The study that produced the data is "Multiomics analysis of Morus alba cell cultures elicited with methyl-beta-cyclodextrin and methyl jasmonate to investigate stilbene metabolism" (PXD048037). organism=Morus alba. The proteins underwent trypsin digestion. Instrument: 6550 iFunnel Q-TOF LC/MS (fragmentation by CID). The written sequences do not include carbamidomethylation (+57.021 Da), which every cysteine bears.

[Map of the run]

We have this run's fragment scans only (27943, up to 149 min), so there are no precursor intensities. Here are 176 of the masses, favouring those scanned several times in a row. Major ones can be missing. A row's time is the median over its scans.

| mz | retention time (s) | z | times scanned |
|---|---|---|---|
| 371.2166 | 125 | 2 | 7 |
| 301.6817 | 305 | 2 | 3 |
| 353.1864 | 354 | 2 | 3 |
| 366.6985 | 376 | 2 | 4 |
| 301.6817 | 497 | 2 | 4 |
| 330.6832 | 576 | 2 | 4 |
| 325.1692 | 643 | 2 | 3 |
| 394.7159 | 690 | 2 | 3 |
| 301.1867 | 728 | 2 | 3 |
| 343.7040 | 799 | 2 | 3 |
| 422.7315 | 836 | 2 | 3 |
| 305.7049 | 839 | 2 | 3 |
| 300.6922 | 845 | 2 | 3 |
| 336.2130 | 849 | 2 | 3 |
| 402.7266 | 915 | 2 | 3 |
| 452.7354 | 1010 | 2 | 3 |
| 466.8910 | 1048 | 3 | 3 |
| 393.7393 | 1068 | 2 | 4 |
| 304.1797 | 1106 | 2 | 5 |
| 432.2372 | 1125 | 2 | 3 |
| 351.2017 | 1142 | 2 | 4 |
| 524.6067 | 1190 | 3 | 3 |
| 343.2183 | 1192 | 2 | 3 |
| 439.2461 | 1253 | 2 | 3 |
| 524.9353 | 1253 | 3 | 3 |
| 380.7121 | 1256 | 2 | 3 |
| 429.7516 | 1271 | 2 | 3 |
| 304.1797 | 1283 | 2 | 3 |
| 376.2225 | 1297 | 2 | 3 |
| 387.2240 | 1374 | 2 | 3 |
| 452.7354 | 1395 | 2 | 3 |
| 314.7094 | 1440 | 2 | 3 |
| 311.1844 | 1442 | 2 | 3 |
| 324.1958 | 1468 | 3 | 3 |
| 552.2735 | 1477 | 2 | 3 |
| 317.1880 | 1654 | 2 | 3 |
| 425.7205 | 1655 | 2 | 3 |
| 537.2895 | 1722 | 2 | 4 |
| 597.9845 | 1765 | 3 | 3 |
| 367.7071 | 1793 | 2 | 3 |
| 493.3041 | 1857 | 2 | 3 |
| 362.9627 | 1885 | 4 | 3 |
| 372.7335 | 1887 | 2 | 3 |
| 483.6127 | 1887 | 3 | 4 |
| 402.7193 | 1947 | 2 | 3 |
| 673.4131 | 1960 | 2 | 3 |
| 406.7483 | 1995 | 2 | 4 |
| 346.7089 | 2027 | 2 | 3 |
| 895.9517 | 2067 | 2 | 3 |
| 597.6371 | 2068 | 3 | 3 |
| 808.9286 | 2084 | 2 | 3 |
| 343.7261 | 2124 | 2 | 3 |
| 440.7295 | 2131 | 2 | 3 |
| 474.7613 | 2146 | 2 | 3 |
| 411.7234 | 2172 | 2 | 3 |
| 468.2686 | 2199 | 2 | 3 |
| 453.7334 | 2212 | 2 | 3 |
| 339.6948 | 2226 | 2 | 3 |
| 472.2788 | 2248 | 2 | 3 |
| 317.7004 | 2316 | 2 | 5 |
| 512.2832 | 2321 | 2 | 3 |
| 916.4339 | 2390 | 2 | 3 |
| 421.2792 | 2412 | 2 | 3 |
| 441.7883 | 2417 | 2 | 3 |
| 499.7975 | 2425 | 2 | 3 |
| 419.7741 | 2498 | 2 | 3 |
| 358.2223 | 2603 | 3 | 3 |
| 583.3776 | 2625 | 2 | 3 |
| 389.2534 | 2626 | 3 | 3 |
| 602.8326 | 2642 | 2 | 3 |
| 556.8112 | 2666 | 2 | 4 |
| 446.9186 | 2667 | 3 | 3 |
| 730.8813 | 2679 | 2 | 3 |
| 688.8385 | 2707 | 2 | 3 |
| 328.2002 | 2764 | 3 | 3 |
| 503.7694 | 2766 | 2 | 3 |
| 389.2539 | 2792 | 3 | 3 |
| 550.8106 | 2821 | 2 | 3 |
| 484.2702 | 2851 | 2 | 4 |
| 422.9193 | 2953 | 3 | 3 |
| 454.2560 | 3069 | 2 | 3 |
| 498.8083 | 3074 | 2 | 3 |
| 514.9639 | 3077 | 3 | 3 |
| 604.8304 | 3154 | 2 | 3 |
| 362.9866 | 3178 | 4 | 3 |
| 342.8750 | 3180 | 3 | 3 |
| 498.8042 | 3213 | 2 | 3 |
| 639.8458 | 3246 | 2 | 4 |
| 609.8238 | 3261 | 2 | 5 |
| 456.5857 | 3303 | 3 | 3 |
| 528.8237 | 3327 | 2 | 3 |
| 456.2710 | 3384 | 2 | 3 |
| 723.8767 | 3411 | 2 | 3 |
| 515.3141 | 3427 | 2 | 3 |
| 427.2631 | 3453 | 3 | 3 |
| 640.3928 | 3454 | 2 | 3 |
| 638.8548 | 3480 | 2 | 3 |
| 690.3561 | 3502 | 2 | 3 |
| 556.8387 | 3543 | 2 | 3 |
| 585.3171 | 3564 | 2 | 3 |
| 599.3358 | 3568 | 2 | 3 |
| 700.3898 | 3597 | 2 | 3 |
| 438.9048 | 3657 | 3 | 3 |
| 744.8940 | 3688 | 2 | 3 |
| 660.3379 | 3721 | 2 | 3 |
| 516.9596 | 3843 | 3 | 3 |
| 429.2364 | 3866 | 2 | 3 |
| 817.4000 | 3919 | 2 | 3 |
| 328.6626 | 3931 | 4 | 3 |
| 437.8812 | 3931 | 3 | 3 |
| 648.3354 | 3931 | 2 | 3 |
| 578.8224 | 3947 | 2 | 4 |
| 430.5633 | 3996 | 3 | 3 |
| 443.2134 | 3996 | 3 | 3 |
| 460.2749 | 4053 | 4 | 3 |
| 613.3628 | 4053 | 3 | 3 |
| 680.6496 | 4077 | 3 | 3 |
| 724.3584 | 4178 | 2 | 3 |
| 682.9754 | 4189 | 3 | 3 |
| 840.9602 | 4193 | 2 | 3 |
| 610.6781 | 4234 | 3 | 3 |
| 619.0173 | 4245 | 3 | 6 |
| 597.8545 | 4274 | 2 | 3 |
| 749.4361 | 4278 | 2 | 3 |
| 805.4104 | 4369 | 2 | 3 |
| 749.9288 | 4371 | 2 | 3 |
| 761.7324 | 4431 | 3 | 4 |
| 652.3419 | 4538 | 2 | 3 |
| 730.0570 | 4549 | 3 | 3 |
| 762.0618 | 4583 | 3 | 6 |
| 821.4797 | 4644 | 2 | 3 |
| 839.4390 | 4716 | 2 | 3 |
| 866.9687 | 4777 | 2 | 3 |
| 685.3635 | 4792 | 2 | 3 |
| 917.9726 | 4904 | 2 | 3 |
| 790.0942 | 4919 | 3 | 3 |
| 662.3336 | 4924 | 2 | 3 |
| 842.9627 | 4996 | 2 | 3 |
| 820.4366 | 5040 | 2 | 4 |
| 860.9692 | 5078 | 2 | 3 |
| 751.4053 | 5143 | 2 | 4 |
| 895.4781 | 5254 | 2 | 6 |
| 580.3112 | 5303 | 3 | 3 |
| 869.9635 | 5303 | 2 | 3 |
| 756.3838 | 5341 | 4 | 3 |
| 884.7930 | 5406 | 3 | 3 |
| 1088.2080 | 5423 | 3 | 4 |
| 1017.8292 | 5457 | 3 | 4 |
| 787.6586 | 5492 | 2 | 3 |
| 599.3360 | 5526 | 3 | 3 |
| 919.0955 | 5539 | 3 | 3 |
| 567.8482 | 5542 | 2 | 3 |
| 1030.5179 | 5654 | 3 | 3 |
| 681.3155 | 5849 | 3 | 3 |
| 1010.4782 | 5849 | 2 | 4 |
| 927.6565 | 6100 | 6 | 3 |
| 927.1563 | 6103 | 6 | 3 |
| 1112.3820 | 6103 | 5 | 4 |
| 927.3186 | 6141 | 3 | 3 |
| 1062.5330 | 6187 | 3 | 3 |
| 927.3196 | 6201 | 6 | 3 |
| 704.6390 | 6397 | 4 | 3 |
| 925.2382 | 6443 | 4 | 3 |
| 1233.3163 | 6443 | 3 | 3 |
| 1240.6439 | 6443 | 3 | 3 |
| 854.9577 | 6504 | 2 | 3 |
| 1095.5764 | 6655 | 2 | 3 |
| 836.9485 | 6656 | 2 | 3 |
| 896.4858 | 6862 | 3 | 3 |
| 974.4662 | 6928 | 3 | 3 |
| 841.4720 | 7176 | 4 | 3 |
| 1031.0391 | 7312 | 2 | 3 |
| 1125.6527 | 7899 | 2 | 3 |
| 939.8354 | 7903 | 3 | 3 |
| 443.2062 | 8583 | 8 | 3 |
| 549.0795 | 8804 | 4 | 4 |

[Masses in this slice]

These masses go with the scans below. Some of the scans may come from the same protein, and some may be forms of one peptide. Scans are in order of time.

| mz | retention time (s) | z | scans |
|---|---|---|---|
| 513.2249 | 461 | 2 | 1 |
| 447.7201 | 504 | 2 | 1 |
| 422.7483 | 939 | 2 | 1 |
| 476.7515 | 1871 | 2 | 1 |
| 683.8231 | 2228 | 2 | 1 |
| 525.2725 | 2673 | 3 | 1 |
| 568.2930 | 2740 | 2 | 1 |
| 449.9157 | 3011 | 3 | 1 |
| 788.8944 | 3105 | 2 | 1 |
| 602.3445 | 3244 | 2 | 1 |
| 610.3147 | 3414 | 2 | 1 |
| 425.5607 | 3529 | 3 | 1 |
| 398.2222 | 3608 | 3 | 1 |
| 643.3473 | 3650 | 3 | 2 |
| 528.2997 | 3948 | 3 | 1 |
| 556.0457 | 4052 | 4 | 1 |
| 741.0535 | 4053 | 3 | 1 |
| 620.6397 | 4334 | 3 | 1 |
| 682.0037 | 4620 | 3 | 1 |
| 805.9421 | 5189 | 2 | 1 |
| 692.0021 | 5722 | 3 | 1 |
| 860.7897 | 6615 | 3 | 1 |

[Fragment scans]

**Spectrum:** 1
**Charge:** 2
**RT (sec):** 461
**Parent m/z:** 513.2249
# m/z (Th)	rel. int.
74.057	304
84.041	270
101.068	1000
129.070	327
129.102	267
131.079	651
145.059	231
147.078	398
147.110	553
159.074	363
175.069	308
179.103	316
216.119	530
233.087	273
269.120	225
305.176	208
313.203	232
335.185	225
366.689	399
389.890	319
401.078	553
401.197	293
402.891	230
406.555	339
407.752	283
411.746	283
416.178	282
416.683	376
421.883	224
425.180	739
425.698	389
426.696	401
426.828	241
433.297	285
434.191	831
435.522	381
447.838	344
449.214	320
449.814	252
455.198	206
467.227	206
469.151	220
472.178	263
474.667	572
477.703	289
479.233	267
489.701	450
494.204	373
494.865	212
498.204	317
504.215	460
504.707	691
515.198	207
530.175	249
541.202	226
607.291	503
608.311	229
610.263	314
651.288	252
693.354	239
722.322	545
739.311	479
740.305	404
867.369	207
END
Fragment matches: 479.233 (y_4) | 610.263 (y_5) | 739.311 (y_6) | 867.369 (y_7) | 434.191 (y_7++) | 477.703 (y_8++) | 159.074 (b_2) | 416.178 (b_4) | 129.102 (y_1-H2O) | 425.180 (y_7-H2O++) | 269.120 (b_3-H2O) | 131.079 (a_2) | 504.215 (precursor-H2O++) | 504.707 (precursor-NH3++)
Potential peptides:
#1 ASQEMMNSK (confidence 0.99)
From: Peroxisomal membrane protein PEX14 (L484_015016, W9RQB1, Morus notabilis)

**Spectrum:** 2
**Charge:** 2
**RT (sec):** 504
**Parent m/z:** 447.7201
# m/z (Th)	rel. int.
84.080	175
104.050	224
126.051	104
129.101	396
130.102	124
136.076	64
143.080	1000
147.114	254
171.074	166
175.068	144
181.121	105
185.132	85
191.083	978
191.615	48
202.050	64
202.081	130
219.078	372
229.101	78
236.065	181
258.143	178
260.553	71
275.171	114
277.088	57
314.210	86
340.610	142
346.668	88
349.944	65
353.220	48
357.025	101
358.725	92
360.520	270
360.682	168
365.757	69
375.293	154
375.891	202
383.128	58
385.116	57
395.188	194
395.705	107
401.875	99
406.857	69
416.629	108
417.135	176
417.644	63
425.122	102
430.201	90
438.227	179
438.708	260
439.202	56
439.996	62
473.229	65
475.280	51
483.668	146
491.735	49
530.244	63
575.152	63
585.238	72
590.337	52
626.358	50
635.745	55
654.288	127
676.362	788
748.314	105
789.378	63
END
Fragment matches: 147.114 (y_1) | 275.171 (y_2) | 475.280 (y_4) | 676.362 (y_6) | 219.078 (b_2) | 129.101 (y_1-H2O) | 258.143 (y_2-NH3) | 789.378 (y_7-H2O) | 191.083 (a_2) | 438.708 (precursor-H2O++) | 439.202 (precursor-NH3++) | 84.080 (immonium K-NH3)
Potential peptides:
#1 SMSNSIQK (confidence 0.55)
#2 another sequence or form (confidence 0.45)
From: Peroxisomal membrane protein PEX14 (L484_015016, W9RQB1, Morus notabilis), if the peptide is right

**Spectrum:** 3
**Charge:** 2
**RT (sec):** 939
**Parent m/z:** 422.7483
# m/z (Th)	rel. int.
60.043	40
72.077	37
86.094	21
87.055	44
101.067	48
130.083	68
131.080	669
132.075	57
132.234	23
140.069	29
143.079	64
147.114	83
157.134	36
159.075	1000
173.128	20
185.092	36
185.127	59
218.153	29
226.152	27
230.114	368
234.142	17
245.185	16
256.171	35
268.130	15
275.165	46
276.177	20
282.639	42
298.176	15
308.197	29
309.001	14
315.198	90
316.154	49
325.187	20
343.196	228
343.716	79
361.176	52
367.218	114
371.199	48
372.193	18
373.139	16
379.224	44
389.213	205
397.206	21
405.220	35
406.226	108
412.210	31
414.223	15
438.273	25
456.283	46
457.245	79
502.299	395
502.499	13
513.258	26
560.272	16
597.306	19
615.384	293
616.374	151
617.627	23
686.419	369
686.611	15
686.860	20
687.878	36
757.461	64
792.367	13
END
Fragment matches: 147.114 (y_1) | 389.213 (y_3) | 502.299 (y_4) | 615.384 (y_5) | 308.197 (y_5++) | 686.419 (y_6) | 343.716 (y_6++) | 757.461 (y_7) | 159.075 (b_2) | 230.114 (b_3) | 343.196 (b_4) | 456.283 (b_5) | 372.193 (y_3-NH3) | 325.187 (b_4-H2O) | 438.273 (b_5-H2O) | 131.080 (a_2) | 157.134 (internal AL-CO) | 185.127 (internal AL) | 86.094 (immonium L/I) | 87.055 (immonium N)
Potential peptides:
#1 SAALINQK (confidence 0.99)
From: 60S ribosomal protein L9 (L484_000672, W9SMP3, Morus notabilis)

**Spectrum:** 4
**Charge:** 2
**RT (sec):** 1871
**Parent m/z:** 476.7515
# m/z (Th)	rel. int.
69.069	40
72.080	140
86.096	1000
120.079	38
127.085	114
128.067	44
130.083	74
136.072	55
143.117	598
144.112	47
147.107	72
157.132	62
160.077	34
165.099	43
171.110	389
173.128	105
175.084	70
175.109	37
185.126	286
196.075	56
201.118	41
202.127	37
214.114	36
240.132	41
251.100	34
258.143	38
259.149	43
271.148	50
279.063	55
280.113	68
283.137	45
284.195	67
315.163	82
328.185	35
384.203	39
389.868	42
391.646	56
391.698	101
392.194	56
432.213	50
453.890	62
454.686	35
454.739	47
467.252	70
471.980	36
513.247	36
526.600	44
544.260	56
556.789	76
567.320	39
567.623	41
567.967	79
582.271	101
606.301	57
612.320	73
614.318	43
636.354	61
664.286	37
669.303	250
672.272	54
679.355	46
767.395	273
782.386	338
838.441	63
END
Fragment matches: 582.271 (y_4) | 669.303 (y_5) | 782.386 (y_6) | 391.698 (y_6++) | 171.110 (b_2) | 284.195 (b_3) | 258.143 (y_2-NH3) | 513.247 (b_5-H2O) | 143.117 (a_2) | 72.080 (immonium V) | 86.096 (immonium L/I) | 120.079 (immonium F)
Potential peptides:
#1 AVISCFQK (confidence 0.90)
From: 4-hydroxy-tetrahydrodipicolinate reductase (L484_016953, W9QQT4, Morus notabilis)

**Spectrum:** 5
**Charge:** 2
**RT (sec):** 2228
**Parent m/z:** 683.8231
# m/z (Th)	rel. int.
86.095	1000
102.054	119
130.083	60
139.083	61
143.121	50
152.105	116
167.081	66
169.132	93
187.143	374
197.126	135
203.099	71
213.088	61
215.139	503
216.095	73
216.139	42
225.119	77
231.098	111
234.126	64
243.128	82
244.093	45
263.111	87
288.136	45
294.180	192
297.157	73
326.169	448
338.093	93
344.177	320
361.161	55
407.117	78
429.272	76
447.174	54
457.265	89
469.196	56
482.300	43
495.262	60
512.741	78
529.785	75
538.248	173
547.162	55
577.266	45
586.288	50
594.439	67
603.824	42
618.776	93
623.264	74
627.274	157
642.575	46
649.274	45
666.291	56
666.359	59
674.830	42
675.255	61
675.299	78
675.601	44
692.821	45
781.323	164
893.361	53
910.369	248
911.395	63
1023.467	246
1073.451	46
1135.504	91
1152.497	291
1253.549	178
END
Fragment matches: 294.180 (y_2) | 538.248 (y_4) | 781.323 (y_6) | 910.369 (y_7) | 1023.467 (y_8) | 1152.497 (y_9) | 1253.549 (y_10) | 627.274 (y_10++) | 215.139 (b_2) | 344.177 (b_3) | 457.265 (b_4) | 1073.451 (b_9) | 130.083 (y_1-NH3) | 649.274 (y_5-H2O) | 893.361 (y_7-NH3) | 447.174 (y_7-NH3++) | 618.776 (y_10-NH3++) | 197.126 (b_2-H2O) | 326.169 (b_3-H2O) | 187.143 (a_2) | 429.272 (a_4) | 674.830 (precursor-H2O++) | 675.299 (precursor-NH3++) | 203.099 (internal TE-CO) | 213.088 (internal TE-H2O) | 216.095 (internal EN-CO) | 231.098 (internal TE) | 244.093 (internal EN) | 86.095 (immonium L/I) | 102.054 (immonium E)
Potential peptides:
#1 ITEIENEDEFK (confidence 0.99)
From: Peroxisomal membrane protein PEX14 (L484_015016, W9RQB1, Morus notabilis)

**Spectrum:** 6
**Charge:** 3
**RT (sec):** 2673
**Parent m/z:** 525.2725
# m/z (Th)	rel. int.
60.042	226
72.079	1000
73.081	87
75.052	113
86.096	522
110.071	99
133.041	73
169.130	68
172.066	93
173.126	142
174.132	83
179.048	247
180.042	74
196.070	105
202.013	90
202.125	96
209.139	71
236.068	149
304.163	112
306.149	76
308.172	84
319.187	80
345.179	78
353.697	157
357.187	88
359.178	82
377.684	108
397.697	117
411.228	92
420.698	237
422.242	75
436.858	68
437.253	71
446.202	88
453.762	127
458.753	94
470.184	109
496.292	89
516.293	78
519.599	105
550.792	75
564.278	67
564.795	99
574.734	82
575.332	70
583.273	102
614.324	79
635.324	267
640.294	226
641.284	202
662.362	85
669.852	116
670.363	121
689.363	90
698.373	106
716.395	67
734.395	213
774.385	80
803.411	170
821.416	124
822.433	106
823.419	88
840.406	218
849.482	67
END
Fragment matches: 179.048 (y_1) | 236.068 (y_2) | 446.202 (y_4) | 583.273 (y_5) | 640.294 (y_6) | 840.406 (y_8) | 420.698 (y_8++) | 564.278 (b_6) | 635.324 (b_7) | 734.395 (b_8) | 821.416 (b_9) | 564.795 (b_12++) | 669.852 (b_14++) | 698.373 (b_15++) | 716.395 (b_8-H2O) | 359.178 (b_8-NH3++) | 803.411 (b_9-H2O) | 458.753 (b_10-H2O++) | 689.363 (b_15-H2O++) | 519.599 (precursor-NH3+++) | 308.172 (internal LGH) | 72.079 (immonium V) | 86.096 (immonium L/I) | 110.071 (immonium H) | 133.041 (immonium C(cam))
Potential peptides:
#1 VNVHGGAVSLGHPLGC (confidence 0.90)
From: Acetyl-CoA acetyltransferase 1 (AACT1, A0A1D8KVU8, Morus alba)

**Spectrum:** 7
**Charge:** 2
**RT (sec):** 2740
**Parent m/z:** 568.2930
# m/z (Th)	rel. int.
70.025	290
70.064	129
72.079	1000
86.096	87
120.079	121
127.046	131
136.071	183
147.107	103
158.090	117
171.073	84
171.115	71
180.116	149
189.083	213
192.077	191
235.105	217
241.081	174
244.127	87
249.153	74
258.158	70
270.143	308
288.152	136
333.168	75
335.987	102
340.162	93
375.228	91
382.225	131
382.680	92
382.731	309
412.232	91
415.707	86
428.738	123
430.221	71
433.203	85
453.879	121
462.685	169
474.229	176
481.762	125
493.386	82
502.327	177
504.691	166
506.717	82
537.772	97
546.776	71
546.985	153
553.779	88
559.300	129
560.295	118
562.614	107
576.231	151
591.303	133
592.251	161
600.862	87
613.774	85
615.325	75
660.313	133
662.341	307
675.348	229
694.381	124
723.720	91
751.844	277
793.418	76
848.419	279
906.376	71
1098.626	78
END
Fragment matches: 375.228 (y_3) | 591.303 (y_5) | 662.341 (y_6) | 848.419 (y_7) | 189.083 (b_2) | 288.152 (b_3) | 474.229 (b_4) | 158.090 (y_1-NH3) | 415.707 (y_7-H2O++) | 171.073 (b_2-H2O) | 270.143 (b_3-H2O) | 72.079 (immonium V) | 86.096 (immonium L/I)
Potential peptides:
#1 STVWADTLSR (confidence 0.90)
From: ENTH domain-containing protein (L484_024722, W9R4X1, Morus notabilis)

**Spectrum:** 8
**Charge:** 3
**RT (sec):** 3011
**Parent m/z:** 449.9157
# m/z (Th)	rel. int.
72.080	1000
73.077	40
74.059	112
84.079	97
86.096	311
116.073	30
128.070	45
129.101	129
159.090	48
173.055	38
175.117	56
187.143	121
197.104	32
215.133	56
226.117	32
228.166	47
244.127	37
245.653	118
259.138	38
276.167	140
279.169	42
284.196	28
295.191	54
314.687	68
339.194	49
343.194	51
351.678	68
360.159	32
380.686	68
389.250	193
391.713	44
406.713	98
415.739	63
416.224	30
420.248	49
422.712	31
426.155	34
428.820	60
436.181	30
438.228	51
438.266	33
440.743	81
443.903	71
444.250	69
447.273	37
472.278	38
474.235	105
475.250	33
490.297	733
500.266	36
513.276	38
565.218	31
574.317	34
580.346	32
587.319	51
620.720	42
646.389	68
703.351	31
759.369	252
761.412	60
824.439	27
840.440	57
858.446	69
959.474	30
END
Fragment matches: 175.117 (y_1) | 276.167 (y_2) | 389.250 (y_3) | 490.297 (y_4) | 245.653 (y_4++) | 295.191 (y_5++) | 646.389 (y_6) | 761.412 (y_7) | 343.194 (b_3) | 474.235 (b_4) | 587.319 (b_5) | 351.678 (b_6++) | 759.369 (b_7) | 858.446 (b_8) | 959.474 (b_9) | 259.138 (y_2-NH3) | 314.687 (y_6-H2O++) | 840.440 (b_8-H2O) | 443.903 (precursor-H2O+++) | 173.055 (internal DG) | 360.159 (internal DML) | 72.080 (immonium V) | 74.059 (immonium T) | 86.096 (immonium L/I)
Potential peptides:
#1 KVDMLDGVTITR (confidence 0.99)
From: 60S ribosomal protein L9 (L484_000672, W9SMP3, Morus notabilis)

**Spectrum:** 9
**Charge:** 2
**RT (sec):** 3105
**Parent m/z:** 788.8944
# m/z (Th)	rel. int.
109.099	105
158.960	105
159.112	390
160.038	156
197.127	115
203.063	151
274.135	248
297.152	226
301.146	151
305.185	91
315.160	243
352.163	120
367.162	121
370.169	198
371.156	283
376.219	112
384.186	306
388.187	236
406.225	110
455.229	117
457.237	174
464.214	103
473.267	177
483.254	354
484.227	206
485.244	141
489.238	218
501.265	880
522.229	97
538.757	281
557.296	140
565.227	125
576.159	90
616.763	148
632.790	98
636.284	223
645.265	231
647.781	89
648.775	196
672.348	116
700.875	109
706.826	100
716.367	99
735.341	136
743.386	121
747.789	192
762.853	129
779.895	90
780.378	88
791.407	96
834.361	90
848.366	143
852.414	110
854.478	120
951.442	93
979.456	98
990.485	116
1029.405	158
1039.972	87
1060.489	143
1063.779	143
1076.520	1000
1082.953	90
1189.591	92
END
Fragment matches: 305.185 (y_3) | 522.229 (y_5) | 636.284 (y_6) | 735.341 (y_7) | 979.456 (y_9) | 1076.520 (y_10) | 538.757 (y_10++) | 1189.591 (y_11) | 274.135 (b_3) | 388.187 (b_4) | 501.265 (b_5) | 848.366 (y_8-H2O) | 370.169 (b_4-H2O) | 371.156 (b_4-NH3) | 483.254 (b_5-H2O) | 159.112 (a_2) | 473.267 (a_5) | 779.895 (precursor-H2O++) | 780.378 (precursor-NH3++)
Potential peptides:
#1 SVSNIPIMVNGCTGK (confidence 0.99)
From: 4-hydroxy-tetrahydrodipicolinate reductase (L484_016953, W9QQT4, Morus notabilis)

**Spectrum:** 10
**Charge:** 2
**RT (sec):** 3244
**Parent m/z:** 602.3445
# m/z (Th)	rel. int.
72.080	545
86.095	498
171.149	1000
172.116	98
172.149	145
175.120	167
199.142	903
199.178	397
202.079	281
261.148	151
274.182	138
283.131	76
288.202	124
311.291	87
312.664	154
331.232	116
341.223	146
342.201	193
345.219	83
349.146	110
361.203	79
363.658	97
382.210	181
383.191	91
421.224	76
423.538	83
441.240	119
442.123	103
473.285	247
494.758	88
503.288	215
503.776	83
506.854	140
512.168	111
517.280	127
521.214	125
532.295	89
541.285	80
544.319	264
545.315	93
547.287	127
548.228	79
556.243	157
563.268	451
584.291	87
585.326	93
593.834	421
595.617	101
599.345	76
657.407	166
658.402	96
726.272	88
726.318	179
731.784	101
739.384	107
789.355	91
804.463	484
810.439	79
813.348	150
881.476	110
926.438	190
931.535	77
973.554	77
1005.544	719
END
Fragment matches: 175.120 (y_1) | 274.182 (y_2) | 345.219 (y_3) | 473.285 (y_4) | 544.319 (y_5) | 657.407 (y_6) | 804.463 (y_7) | 1005.544 (y_9) | 199.142 (b_2) | 547.287 (b_5) | 494.758 (y_9-NH3++) | 382.210 (b_4-H2O) | 383.191 (b_4-NH3) | 171.149 (a_2) | 593.834 (precursor-NH3++) | 72.080 (immonium V) | 86.095 (immonium L/I)
Potential peptides:
#1 VVSNFIAQAVR (confidence 0.99)
From: UDP-glucuronate decarboxylase (L484_026338, W9R8F1, Morus notabilis)

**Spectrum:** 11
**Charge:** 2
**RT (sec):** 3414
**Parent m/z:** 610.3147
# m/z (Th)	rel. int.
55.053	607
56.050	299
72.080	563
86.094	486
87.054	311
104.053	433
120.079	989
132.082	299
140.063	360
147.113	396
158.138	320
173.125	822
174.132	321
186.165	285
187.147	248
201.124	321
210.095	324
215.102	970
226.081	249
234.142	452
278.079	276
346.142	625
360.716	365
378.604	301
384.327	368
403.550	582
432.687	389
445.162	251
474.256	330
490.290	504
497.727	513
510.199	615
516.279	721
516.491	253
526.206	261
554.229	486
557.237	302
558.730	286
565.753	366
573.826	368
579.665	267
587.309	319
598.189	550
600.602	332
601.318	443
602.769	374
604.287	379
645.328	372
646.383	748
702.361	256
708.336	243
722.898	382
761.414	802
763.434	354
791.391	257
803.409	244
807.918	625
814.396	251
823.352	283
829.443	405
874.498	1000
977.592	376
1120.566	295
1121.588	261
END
Fragment matches: 646.383 (y_6) | 761.414 (y_7) | 874.498 (y_8) | 1120.566 (y_10) | 215.102 (b_2) | 346.142 (b_3) | 601.318 (precursor-H2O++) | 72.080 (immonium V) | 86.094 (immonium L/I) | 104.053 (immonium M)
Potential peptides:
#1 VDMLDGVTITR (confidence 0.90)
From: 60S ribosomal protein L9 (L484_000672, W9SMP3, Morus notabilis)

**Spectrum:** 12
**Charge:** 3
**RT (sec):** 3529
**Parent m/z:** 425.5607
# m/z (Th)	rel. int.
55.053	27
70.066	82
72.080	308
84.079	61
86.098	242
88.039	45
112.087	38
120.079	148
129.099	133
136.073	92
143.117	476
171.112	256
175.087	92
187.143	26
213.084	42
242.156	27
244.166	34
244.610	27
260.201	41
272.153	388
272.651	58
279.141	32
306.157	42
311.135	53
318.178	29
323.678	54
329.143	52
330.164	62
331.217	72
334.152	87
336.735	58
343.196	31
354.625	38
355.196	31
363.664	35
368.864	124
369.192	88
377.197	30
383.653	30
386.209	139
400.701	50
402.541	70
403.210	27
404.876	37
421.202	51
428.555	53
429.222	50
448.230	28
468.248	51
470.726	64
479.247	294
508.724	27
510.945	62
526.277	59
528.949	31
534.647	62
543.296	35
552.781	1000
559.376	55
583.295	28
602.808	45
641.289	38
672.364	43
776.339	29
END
Fragment matches: 331.217 (y_2) | 543.296 (y_4) | 272.153 (y_4++) | 386.209 (y_6++) | 479.247 (y_7++) | 552.781 (y_8++) | 171.112 (b_2) | 318.178 (b_3) | 429.222 (y_3-NH3) | 526.277 (y_4-NH3) | 641.289 (y_5-NH3) | 377.197 (y_6-H2O++) | 143.117 (a_2) | 306.157 (internal FW-CO) | 334.152 (internal FW) | 70.066 (immonium P) | 72.080 (immonium V) | 86.098 (immonium L/I) | 88.039 (immonium D) | 112.087 (immonium R-NH3) | 120.079 (immonium F)
Potential peptides:
#1 AVFWLDPDRR (confidence 0.98)
From: C2 domain-containing protein (L484_026371, W9QXX3, Morus notabilis)

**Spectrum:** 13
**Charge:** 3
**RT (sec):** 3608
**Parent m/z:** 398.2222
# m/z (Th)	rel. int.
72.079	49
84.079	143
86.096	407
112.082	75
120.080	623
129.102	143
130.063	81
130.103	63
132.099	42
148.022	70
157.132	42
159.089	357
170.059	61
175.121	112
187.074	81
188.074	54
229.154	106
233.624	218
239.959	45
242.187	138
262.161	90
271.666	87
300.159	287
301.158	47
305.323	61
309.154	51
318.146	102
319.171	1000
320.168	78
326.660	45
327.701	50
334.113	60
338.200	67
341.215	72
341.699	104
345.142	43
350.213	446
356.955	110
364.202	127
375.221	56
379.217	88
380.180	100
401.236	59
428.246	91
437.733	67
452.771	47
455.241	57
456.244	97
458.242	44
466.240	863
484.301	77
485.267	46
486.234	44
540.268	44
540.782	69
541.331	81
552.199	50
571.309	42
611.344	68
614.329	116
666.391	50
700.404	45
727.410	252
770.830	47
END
Fragment matches: 175.121 (y_1) | 319.171 (y_3) | 466.240 (y_4) | 233.624 (y_4++) | 326.660 (y_5++) | 242.187 (b_2) | 541.331 (b_5) | 727.410 (b_6) | 301.158 (y_3-H2O) | 318.146 (y_5-NH3++) | 262.161 (b_5-H2O++) | 428.246 (internal KIDA) | 486.234 (internal IDAW) | 84.079 (immonium K-NH3) | 86.096 (immonium L/I) | 120.080 (immonium F) | 159.089 (immonium W)
Potential peptides:
#1 LKIDAWFGSR (confidence 0.98)
From: 60S ribosomal protein L9 (L484_000672, W9SMP3, Morus notabilis)

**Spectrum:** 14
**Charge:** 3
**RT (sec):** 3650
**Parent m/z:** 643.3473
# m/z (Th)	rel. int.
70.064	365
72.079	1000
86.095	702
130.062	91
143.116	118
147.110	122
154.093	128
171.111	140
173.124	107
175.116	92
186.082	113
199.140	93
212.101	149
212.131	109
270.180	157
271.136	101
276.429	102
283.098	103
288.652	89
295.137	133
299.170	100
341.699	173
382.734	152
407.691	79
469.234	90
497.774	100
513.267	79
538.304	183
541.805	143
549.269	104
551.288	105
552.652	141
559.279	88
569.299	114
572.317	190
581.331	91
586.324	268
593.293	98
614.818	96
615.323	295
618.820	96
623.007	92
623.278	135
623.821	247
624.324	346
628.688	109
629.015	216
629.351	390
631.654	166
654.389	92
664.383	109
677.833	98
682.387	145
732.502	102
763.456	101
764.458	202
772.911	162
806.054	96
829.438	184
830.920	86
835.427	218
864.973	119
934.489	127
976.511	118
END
Fragment matches: 147.110 (y_1) | 835.427 (y_7) | 934.489 (y_8) | 623.821 (y_11++) | 772.911 (y_15++) | 829.438 (y_16++) | 864.973 (y_17++) | 271.136 (b_3) | 569.299 (b_7) | 682.387 (b_8) | 614.818 (y_11-H2O++) | 615.323 (y_11-NH3++) | 551.288 (b_7-H2O) | 664.383 (b_8-H2O) | 976.511 (b_11-H2O) | 654.389 (a_8) | 143.116 (internal LG-CO) | 171.111 (internal LG) | 212.101 (internal PN) | 299.170 (internal LGAG) | 70.064 (immonium P) | 72.079 (immonium V) | 86.095 (immonium L/I) | 624.324 (y_11++ isotope)
Potential peptides:
#1 QAALGAGIPNTVVCTTINK (confidence 0.90)
From: Acetyl-CoA acetyltransferase 1 (AACT1, A0A1D8KVU8, Morus alba)

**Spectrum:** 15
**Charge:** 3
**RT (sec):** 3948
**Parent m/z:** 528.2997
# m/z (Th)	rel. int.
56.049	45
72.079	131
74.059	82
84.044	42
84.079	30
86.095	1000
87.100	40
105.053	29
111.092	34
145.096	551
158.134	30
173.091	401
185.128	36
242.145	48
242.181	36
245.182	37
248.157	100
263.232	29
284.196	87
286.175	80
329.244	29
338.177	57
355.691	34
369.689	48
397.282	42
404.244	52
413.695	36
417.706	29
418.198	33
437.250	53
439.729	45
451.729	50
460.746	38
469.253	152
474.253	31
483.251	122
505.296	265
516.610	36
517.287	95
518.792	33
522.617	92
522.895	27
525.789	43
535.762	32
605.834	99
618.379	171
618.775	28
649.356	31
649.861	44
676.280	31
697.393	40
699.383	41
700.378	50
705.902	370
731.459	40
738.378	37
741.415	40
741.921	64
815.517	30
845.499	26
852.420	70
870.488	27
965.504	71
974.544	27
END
Fragment matches: 74.059 (y_1++) | 248.157 (y_2) | 404.244 (y_4) | 505.296 (y_5) | 618.379 (y_6) | 731.459 (y_7) | 845.499 (y_8) | 974.544 (y_9) | 605.834 (y_11++) | 649.356 (y_12++) | 705.902 (y_13++) | 741.415 (y_14++) | 173.091 (b_2) | 286.175 (b_3) | 738.378 (b_7) | 369.689 (b_7++) | 852.420 (b_8) | 965.504 (b_9) | 483.251 (b_9++) | 697.393 (y_13-NH3++) | 417.706 (b_8-H2O++) | 418.198 (b_8-NH3++) | 474.253 (b_9-H2O++) | 145.096 (a_2) | 522.617 (precursor-NH3+++) | 185.128 (internal AL) | 338.177 (internal LSH) | 437.250 (internal LSHV) | 72.079 (immonium V) | 84.044 (immonium E-H2O) | 84.079 (immonium K-NH3) | 86.095 (immonium L/I) | 87.100 (immonium L/I isotope) | 649.861 (y_12++ isotope) | 741.921 (y_14++ isotope)
Potential peptides:
#1 TALSHVENLITGVTK (confidence 0.99)
From: 60S ribosomal protein L9 (L484_000672, W9SMP3, Morus notabilis)

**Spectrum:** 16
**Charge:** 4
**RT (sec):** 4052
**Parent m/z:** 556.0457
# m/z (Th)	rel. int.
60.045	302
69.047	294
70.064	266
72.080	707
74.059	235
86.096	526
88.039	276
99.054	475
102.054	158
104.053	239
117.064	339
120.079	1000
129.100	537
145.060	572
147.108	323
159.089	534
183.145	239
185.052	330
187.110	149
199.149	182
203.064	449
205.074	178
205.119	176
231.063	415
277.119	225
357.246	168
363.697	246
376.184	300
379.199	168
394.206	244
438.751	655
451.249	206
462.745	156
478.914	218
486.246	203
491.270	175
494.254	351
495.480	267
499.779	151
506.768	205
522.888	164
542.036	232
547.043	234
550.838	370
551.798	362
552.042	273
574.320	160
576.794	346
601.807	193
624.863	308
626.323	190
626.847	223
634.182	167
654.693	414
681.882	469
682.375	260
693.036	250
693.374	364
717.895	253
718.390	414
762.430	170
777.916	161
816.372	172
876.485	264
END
Fragment matches: 74.059 (y_1++) | 876.485 (y_7) | 438.751 (y_7++) | 576.794 (y_9++) | 626.323 (y_10++) | 654.693 (y_17+++) | 491.270 (y_17++++) | 693.036 (y_18+++) | 145.060 (b_2) | 129.100 (y_1-H2O) | 357.246 (y_3-NH3) | 494.254 (y_8-H2O++) | 117.064 (a_2) | 376.184 (internal VFE) | 60.045 (immonium S) | 70.064 (immonium P) | 72.080 (immonium V) | 86.096 (immonium L/I) | 88.039 (immonium D) | 102.054 (immonium E) | 120.079 (immonium F) | 693.374 (y_18+++ isotope)
Potential peptides:
#1 GSDSRPLTGVVFEPFEEVKK (confidence 0.90)
From: Ferritin (L484_006935, W9QDL9, Morus notabilis)

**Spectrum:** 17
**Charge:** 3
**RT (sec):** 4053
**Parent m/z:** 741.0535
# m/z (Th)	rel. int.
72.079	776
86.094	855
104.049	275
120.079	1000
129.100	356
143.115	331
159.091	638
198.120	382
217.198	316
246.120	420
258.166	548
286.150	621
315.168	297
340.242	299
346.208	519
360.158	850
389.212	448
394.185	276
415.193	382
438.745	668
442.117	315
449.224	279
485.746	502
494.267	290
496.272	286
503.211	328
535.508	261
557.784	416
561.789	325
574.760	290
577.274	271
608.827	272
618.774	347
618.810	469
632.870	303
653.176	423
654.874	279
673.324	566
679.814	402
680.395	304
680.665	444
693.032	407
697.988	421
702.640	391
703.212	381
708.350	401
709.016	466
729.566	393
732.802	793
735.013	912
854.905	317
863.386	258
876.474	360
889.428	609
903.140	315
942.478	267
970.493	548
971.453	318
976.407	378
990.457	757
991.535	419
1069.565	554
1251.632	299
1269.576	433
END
Same neutral mass as scan 16, at another charge and at about the same time. Recurring here: that scan's y_7, y_7++ and y_18+++.
Fragment matches: 876.474 (y_7) | 438.745 (y_7++) | 693.032 (y_18+++) | 970.493 (b_10) | 485.746 (b_10++) | 1069.565 (b_11) | 608.827 (b_12++) | 494.267 (y_8-H2O++) | 503.211 (internal EPFE) | 72.079 (immonium V) | 86.094 (immonium L/I) | 120.079 (immonium F)
Potential peptides:
#1 GSDSRPLTGVVFEPFEEVKK (confidence 0.60)
#2 another sequence or form (confidence 0.40)
From: Ferritin (L484_006935, W9QDL9, Morus notabilis), if the peptide is right

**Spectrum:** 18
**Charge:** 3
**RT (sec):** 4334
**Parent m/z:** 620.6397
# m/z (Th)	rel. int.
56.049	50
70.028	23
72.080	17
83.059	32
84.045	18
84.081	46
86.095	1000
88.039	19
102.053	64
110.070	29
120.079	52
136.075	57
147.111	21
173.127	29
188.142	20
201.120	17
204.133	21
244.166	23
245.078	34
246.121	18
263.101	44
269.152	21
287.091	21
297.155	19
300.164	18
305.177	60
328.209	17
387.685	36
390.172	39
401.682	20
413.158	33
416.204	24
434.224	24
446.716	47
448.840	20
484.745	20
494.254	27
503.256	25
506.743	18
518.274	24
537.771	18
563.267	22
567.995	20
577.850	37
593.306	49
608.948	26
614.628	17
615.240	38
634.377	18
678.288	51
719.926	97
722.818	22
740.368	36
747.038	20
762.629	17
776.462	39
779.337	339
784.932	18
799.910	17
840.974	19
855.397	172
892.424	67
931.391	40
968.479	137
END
Fragment matches: 147.111 (y_1) | 204.133 (y_2) | 305.177 (y_3) | 434.224 (y_4) | 563.267 (y_5) | 678.288 (y_6) | 779.337 (y_7) | 390.172 (y_7++) | 892.424 (y_8) | 446.716 (y_8++) | 503.256 (y_9++) | 593.306 (b_5) | 297.155 (b_5++) | 740.368 (b_6) | 855.397 (b_7) | 968.479 (b_8) | 484.745 (b_8++) | 494.254 (y_9-H2O++) | 614.628 (precursor-H2O+++) | 245.078 (internal DE) | 263.101 (internal DF) | 84.045 (immonium E-H2O) | 84.081 (immonium K-NH3) | 86.095 (immonium L/I) | 88.039 (immonium D) | 102.053 (immonium E) | 110.070 (immonium H) | 120.079 (immonium F)
Potential peptides:
#1 HLNLDFDLITDEETGK (confidence 0.99)
From: 60S ribosomal protein L9 (L484_000672, W9SMP3, Morus notabilis)

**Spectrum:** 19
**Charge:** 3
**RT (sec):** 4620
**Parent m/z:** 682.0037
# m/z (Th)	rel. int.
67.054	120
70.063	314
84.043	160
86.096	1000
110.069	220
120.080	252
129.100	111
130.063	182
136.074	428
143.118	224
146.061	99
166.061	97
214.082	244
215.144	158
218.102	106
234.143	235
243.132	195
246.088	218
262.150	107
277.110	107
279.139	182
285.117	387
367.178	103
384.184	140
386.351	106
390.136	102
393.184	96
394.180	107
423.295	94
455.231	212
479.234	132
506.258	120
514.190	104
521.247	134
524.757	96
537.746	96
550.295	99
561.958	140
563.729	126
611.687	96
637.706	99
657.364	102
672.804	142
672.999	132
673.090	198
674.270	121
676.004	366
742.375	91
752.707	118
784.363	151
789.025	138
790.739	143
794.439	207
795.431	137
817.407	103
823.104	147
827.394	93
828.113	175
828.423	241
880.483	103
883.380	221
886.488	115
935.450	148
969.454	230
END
Fragment matches: none made
Potential peptides: unassigned

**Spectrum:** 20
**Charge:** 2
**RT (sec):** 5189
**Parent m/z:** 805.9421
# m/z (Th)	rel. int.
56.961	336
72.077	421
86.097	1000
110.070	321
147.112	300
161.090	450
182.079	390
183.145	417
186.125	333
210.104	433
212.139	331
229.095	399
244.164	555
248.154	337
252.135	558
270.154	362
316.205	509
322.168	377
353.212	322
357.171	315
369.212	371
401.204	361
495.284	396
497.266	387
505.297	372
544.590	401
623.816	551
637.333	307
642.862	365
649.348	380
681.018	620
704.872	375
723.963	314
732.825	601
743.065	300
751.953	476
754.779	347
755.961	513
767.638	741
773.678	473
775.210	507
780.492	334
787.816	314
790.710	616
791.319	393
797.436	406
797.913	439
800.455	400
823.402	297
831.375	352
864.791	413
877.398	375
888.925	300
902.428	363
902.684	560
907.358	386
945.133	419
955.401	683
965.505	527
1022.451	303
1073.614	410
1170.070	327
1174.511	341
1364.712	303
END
Fragment matches: 147.112 (y_1) | 505.297 (y_5) | 1073.614 (y_10) | 649.348 (y_12++) | 401.204 (b_4) | 637.333 (b_6) | 623.816 (b_12-H2O++) | 797.436 (precursor-NH3++) | 86.097 (immonium L/I) | 110.070 (immonium H)
Potential peptides:
#1 (fo)-TALSHVENLITGVTK (confidence 0.25)
#2 T(fo)ALSHVENLITGVTK (confidence 0.05)
#3 another sequence or form (confidence 0.70)
The peaks do not settle the modification site.
From: 60S ribosomal protein L9 (L484_000672, W9SMP3, Morus notabilis), if the peptide is right

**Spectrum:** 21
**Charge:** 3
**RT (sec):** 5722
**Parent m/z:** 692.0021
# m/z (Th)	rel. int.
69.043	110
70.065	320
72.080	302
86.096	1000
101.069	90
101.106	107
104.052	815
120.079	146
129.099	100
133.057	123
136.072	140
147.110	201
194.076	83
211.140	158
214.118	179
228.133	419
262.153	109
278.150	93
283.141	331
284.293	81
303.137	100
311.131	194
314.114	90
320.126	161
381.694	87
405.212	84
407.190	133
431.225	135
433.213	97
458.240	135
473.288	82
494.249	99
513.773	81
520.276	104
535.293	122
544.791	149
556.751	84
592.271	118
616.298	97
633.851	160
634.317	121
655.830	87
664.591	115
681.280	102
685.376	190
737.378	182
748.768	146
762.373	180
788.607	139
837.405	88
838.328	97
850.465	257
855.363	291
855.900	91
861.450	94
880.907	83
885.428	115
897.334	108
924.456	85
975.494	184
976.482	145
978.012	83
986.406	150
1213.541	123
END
Fragment matches: 147.110 (y_1) | 278.150 (y_2) | 407.190 (y_3) | 634.317 (y_5) | 762.373 (y_6) | 381.694 (y_6++) | 861.450 (y_7) | 431.225 (y_7++) | 975.494 (y_8) | 544.791 (y_9++) | 311.131 (b_2) | 855.363 (b_7) | 986.406 (b_8) | 1213.541 (b_10) | 616.298 (y_5-H2O) | 592.271 (b_5-H2O) | 838.328 (b_7-NH3) | 283.141 (a_2) | 214.118 (internal NV) | 228.133 (internal LN) | 458.240 (internal MLNV) | 72.080 (immonium V) | 86.096 (immonium L/I) | 101.069 (immonium Q) | 101.106 (immonium K) | 104.052 (immonium M) | 120.079 (immonium F) | 136.072 (immonium Y)
Potential peptides:
#1 YFGELMNMLNVQVQEMK (confidence 0.99)
From: Peroxisomal membrane protein PEX14 (L484_015016, W9RQB1, Morus notabilis)

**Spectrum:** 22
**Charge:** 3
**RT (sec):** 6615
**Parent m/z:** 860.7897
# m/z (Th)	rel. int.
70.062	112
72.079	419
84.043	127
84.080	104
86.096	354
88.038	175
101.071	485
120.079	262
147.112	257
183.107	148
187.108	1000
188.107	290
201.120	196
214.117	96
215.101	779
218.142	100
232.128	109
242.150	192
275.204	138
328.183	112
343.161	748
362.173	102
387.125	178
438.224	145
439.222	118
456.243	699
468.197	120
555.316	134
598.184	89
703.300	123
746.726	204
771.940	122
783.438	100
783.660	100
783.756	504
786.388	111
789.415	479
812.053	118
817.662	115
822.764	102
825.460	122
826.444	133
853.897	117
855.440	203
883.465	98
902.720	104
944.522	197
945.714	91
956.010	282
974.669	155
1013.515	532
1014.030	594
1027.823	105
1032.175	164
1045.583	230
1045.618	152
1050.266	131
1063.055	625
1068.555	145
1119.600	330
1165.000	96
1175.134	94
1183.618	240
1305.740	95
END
Fragment matches: 147.112 (y_1) | 275.204 (y_2) | 1045.583 (y_9) | 1305.740 (y_11) | 956.010 (y_16++) | 1013.515 (y_17++) | 1063.055 (y_18++) | 1119.600 (y_19++) | 1183.618 (y_20++) | 789.415 (y_20+++) | 215.101 (b_2) | 343.161 (b_3) | 456.243 (b_4) | 555.316 (b_5) | 439.222 (b_4-NH3) | 88.038 (a_1) | 187.108 (a_2) | 242.150 (internal QL) | 328.183 (internal LVD) | 362.173 (internal VDF) | 72.079 (immonium V) | 84.043 (immonium E-H2O) | 84.080 (immonium K-NH3) | 86.096 (immonium L/I) | 101.071 (immonium Q) | 120.079 (immonium F)
Potential peptides:
#1 DVQLVDFIESEFLTEQVEAIKK (confidence 0.90)
From: Ferritin (L484_006935, W9QDL9, Morus notabilis)

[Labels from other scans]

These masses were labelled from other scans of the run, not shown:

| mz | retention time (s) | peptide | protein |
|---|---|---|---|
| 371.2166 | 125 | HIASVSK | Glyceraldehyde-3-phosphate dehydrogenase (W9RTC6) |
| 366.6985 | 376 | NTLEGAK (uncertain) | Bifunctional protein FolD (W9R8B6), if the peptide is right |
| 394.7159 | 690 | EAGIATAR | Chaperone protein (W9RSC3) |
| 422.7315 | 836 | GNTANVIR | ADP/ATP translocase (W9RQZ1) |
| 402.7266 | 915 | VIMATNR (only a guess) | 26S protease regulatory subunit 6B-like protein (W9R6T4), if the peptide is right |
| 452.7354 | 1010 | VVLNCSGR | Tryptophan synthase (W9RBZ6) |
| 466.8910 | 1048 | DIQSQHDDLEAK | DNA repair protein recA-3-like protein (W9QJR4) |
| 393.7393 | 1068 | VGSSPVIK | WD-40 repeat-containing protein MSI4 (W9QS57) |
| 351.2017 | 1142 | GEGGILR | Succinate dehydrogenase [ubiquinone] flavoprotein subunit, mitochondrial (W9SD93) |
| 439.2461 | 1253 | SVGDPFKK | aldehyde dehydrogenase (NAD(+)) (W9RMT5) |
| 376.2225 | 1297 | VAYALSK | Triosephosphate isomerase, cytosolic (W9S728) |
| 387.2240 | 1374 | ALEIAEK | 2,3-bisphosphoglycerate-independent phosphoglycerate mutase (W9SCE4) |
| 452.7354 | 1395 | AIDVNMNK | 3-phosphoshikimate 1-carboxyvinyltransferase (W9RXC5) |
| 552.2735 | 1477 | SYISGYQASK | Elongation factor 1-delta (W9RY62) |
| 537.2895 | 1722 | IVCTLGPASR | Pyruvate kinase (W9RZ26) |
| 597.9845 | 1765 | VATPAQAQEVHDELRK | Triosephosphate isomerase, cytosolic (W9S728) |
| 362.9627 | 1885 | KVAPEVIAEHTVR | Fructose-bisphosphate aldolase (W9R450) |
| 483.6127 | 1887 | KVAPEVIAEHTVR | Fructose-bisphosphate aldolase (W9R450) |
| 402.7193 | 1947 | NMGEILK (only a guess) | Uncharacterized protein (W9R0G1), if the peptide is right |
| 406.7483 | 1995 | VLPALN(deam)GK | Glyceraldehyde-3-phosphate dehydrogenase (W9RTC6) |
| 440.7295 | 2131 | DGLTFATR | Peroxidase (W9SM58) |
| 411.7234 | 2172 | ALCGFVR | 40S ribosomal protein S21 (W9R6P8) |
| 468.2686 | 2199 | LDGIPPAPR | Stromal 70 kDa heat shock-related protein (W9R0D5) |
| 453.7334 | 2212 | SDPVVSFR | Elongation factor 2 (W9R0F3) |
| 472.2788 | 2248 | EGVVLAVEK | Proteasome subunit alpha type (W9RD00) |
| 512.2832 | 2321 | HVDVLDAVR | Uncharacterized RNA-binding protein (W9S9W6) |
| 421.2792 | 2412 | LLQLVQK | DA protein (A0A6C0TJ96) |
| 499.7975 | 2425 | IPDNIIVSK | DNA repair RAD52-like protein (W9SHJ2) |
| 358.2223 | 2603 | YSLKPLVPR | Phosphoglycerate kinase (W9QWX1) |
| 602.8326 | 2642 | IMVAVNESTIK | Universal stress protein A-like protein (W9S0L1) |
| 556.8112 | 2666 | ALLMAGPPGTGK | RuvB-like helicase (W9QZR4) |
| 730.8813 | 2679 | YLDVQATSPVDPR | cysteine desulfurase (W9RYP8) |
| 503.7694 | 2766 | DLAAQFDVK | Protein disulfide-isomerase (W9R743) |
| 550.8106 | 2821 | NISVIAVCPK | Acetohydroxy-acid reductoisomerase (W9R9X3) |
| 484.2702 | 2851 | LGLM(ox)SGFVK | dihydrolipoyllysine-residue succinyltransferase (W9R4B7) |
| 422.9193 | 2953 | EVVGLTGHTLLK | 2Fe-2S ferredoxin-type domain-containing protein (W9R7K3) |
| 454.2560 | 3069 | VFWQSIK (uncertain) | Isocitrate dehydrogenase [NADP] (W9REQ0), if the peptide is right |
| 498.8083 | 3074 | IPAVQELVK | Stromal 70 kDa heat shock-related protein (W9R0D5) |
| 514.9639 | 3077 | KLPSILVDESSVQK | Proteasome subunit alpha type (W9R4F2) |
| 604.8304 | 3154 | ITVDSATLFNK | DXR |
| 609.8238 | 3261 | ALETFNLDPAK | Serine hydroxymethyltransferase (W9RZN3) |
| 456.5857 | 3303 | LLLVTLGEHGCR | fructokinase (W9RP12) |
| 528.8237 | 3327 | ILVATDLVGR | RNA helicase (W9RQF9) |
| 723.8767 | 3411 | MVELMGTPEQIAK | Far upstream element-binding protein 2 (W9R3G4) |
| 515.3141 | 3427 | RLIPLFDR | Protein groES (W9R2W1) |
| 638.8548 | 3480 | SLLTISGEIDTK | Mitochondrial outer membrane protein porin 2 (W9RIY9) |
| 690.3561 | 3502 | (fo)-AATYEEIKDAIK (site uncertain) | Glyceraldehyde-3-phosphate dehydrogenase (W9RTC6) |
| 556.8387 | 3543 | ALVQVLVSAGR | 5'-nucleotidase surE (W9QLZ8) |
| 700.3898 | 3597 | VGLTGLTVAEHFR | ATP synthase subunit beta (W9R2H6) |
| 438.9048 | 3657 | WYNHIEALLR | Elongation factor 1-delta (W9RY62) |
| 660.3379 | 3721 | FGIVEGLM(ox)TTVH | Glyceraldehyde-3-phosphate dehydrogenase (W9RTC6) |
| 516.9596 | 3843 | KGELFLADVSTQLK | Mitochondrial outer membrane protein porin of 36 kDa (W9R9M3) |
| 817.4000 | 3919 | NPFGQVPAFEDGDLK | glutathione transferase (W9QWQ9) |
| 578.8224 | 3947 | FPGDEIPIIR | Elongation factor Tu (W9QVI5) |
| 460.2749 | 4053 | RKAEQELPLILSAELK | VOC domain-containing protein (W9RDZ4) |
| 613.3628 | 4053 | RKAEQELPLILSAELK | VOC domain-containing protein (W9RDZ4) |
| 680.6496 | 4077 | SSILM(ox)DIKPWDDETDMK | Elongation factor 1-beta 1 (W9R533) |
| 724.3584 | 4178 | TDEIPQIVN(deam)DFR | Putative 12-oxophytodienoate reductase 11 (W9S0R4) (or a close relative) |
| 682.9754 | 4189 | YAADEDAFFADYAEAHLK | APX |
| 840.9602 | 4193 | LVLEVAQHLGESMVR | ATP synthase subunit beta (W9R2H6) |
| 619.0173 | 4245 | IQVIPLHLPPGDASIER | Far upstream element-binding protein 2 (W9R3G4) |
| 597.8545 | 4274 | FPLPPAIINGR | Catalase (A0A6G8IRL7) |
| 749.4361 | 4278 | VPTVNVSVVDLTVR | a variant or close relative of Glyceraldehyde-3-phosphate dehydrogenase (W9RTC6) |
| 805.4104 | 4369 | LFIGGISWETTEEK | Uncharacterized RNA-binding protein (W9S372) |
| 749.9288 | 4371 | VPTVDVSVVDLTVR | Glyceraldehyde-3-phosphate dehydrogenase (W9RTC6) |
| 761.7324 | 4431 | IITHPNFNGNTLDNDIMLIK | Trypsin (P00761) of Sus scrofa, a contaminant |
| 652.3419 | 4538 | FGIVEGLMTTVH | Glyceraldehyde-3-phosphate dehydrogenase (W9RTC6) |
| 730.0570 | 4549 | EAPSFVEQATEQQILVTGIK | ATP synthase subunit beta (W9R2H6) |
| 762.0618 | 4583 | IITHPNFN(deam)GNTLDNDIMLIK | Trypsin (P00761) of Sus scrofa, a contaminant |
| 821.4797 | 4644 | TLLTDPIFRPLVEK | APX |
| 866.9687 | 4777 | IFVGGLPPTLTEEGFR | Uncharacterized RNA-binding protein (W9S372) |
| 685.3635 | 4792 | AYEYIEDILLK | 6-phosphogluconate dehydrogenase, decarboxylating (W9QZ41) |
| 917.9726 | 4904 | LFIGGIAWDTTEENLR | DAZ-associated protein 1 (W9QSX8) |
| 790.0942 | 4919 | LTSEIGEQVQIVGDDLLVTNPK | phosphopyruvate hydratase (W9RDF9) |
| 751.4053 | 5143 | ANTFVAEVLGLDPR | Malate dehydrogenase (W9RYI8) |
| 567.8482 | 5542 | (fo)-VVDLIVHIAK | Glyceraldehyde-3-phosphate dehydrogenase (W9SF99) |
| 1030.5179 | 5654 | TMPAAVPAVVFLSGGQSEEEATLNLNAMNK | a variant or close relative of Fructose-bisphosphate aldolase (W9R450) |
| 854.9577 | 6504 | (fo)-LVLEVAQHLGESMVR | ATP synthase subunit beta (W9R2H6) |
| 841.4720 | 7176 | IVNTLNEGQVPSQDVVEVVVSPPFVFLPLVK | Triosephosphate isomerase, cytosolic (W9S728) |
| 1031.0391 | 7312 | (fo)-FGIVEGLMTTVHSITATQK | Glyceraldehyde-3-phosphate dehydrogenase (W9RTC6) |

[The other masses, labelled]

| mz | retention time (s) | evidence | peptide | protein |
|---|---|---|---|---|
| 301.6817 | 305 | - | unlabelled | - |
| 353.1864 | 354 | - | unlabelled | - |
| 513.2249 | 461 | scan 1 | ASQEMMNSK | Peroxisomal membrane protein PEX14 (W9RQB1) |
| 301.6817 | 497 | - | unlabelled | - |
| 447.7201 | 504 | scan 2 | SMSNSIQK (uncertain) | Peroxisomal membrane protein PEX14 (W9RQB1), if the peptide is right |
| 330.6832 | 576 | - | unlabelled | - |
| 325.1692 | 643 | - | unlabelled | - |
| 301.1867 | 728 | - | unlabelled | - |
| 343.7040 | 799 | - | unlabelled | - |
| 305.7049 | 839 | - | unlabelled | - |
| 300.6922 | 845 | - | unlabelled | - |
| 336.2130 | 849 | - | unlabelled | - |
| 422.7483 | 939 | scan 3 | SAALINQK | 60S ribosomal protein L9 (W9SMP3) |
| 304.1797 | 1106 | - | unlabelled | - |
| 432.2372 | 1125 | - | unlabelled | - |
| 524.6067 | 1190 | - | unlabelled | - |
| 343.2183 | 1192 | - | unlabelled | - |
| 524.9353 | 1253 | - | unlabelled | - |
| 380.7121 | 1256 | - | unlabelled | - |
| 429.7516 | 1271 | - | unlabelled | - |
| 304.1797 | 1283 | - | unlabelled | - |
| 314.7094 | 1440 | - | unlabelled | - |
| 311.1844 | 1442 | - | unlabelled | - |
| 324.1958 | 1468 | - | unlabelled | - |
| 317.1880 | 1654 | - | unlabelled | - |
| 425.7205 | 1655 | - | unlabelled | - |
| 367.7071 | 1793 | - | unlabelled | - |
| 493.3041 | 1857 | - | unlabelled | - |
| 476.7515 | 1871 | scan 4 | AVISCFQK | 4-hydroxy-tetrahydrodipicolinate reductase (W9QQT4) |
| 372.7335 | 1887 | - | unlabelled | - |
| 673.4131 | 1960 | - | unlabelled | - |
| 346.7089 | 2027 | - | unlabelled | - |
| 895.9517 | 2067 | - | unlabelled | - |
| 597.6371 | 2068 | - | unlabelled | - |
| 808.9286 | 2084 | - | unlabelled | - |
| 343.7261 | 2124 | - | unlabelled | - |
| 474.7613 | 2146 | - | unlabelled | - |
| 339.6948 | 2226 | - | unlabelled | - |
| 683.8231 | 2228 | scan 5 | ITEIENEDEFK | Peroxisomal membrane protein PEX14 (W9RQB1) |
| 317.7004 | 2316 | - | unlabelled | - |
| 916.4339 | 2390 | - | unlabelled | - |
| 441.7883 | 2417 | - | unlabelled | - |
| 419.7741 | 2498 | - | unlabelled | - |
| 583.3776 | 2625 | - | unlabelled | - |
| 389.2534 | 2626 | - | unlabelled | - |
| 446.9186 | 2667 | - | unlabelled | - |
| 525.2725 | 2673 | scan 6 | VNVHGGAVSLGHPLGC | AACT1 |
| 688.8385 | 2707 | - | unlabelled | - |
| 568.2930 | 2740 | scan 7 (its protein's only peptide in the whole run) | STVWADTLSR | ENTH domain-containing protein (W9R4X1) (rests on one peptide) |
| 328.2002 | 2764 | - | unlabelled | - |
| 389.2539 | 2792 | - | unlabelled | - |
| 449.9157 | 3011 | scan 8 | KVDMLDGVTITR | 60S ribosomal protein L9 (W9SMP3) |
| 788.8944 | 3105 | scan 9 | SVSNIPIMVNGCTGK | 4-hydroxy-tetrahydrodipicolinate reductase (W9QQT4) |
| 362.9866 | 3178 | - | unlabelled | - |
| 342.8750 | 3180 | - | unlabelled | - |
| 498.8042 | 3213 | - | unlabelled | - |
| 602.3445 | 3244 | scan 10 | VVSNFIAQAVR | UDP-glucuronate decarboxylase (W9R8F1) |
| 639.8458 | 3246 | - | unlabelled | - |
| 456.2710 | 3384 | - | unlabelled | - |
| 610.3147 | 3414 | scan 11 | VDMLDGVTITR | 60S ribosomal protein L9 (W9SMP3) |
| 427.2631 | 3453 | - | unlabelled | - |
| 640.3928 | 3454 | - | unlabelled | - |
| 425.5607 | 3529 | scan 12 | AVFWLDPDRR | C2 domain-containing protein (W9QXX3) |
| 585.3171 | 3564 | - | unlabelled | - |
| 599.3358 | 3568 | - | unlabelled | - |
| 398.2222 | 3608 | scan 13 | LKIDAWFGSR | 60S ribosomal protein L9 (W9SMP3) |
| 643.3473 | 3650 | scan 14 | QAALGAGIPNTVVCTTINK | AACT1 |
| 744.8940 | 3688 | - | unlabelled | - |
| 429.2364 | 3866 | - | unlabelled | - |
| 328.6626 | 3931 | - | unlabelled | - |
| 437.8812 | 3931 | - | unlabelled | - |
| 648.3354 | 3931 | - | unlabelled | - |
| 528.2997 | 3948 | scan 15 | TALSHVENLITGVTK | 60S ribosomal protein L9 (W9SMP3) |
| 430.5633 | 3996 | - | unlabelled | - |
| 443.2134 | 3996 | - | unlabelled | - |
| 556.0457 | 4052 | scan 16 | GSDSRPLTGVVFEPFEEVKK | Ferritin (W9QDL9) |
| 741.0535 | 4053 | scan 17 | GSDSRPLTGVVFEPFEEVKK (uncertain) | Ferritin (W9QDL9), if the peptide is right |
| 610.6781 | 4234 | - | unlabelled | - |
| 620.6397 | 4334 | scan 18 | HLNLDFDLITDEETGK | 60S ribosomal protein L9 (W9SMP3) |
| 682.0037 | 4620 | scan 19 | unlabelled | - |
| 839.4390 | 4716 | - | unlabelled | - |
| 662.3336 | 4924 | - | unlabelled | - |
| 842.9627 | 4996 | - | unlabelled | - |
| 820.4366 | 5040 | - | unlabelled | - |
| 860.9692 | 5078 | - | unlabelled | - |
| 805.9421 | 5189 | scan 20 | (fo)-TALSHVENLITGVTK (only a guess) | 60S ribosomal protein L9 (W9SMP3), if the peptide is right |
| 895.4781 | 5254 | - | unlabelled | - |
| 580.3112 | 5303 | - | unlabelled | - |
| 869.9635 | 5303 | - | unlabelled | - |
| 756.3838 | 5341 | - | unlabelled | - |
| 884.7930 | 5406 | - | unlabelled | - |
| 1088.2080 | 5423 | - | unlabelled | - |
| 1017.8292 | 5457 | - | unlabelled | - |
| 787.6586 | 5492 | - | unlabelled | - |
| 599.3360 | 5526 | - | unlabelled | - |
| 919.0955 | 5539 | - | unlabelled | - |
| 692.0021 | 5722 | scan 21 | YFGELMNMLNVQVQEMK | Peroxisomal membrane protein PEX14 (W9RQB1) |
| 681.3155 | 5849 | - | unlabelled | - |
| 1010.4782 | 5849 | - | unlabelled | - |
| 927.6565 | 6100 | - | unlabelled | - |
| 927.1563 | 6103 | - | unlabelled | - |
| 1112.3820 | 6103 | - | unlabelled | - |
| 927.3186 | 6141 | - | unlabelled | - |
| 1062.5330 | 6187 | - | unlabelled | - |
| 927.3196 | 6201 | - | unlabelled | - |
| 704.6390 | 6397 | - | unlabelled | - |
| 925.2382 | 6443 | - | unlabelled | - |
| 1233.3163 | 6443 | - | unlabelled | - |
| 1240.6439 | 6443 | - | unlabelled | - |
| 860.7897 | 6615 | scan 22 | DVQLVDFIESEFLTEQVEAIKK | Ferritin (W9QDL9) |
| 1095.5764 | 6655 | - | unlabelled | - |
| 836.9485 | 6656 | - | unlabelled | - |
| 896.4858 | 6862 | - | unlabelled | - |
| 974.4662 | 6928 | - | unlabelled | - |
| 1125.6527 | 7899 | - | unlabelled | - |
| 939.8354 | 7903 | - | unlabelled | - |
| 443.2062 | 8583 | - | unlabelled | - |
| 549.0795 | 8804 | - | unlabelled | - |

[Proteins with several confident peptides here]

- Scans 1, 5 and 21: 3 peptides of Peroxisomal membrane protein PEX14 (L484_015016, W9RQB1, Morus notabilis). These scans cover residues 234-242, 248-264 and 433-443 of its 541 residues. Scan 2 may belong here too.
- Scans 3, 8, 11, 13, 15 and 18: 6 peptides of 60S ribosomal protein L9 (L484_000672, W9SMP3, Morus notabilis). These scans cover residues 40-55, 58-67, 75-89, 128-139 and 160-167 of its 194 residues. Scan 20 may belong here too.
- Scans 4 and 9: 2 peptides of 4-hydroxy-tetrahydrodipicolinate reductase (L484_016953, W9QQT4, Morus notabilis). These scans cover residues 52-66 and 226-233 of its 330 residues.
- Scans 6 and 14: 2 peptides of Acetyl-CoA acetyltransferase 1 (AACT1, A0A1D8KVU8, Morus alba). These scans cover residues 77-95 and 348-363 of its 403 residues.
- Scans 16 and 22: 2 peptides of Ferritin (L484_006935, W9QDL9, Morus notabilis). These scans cover residues 51-70 and 206-227 of its 263 residues. Scan 17 may belong here too.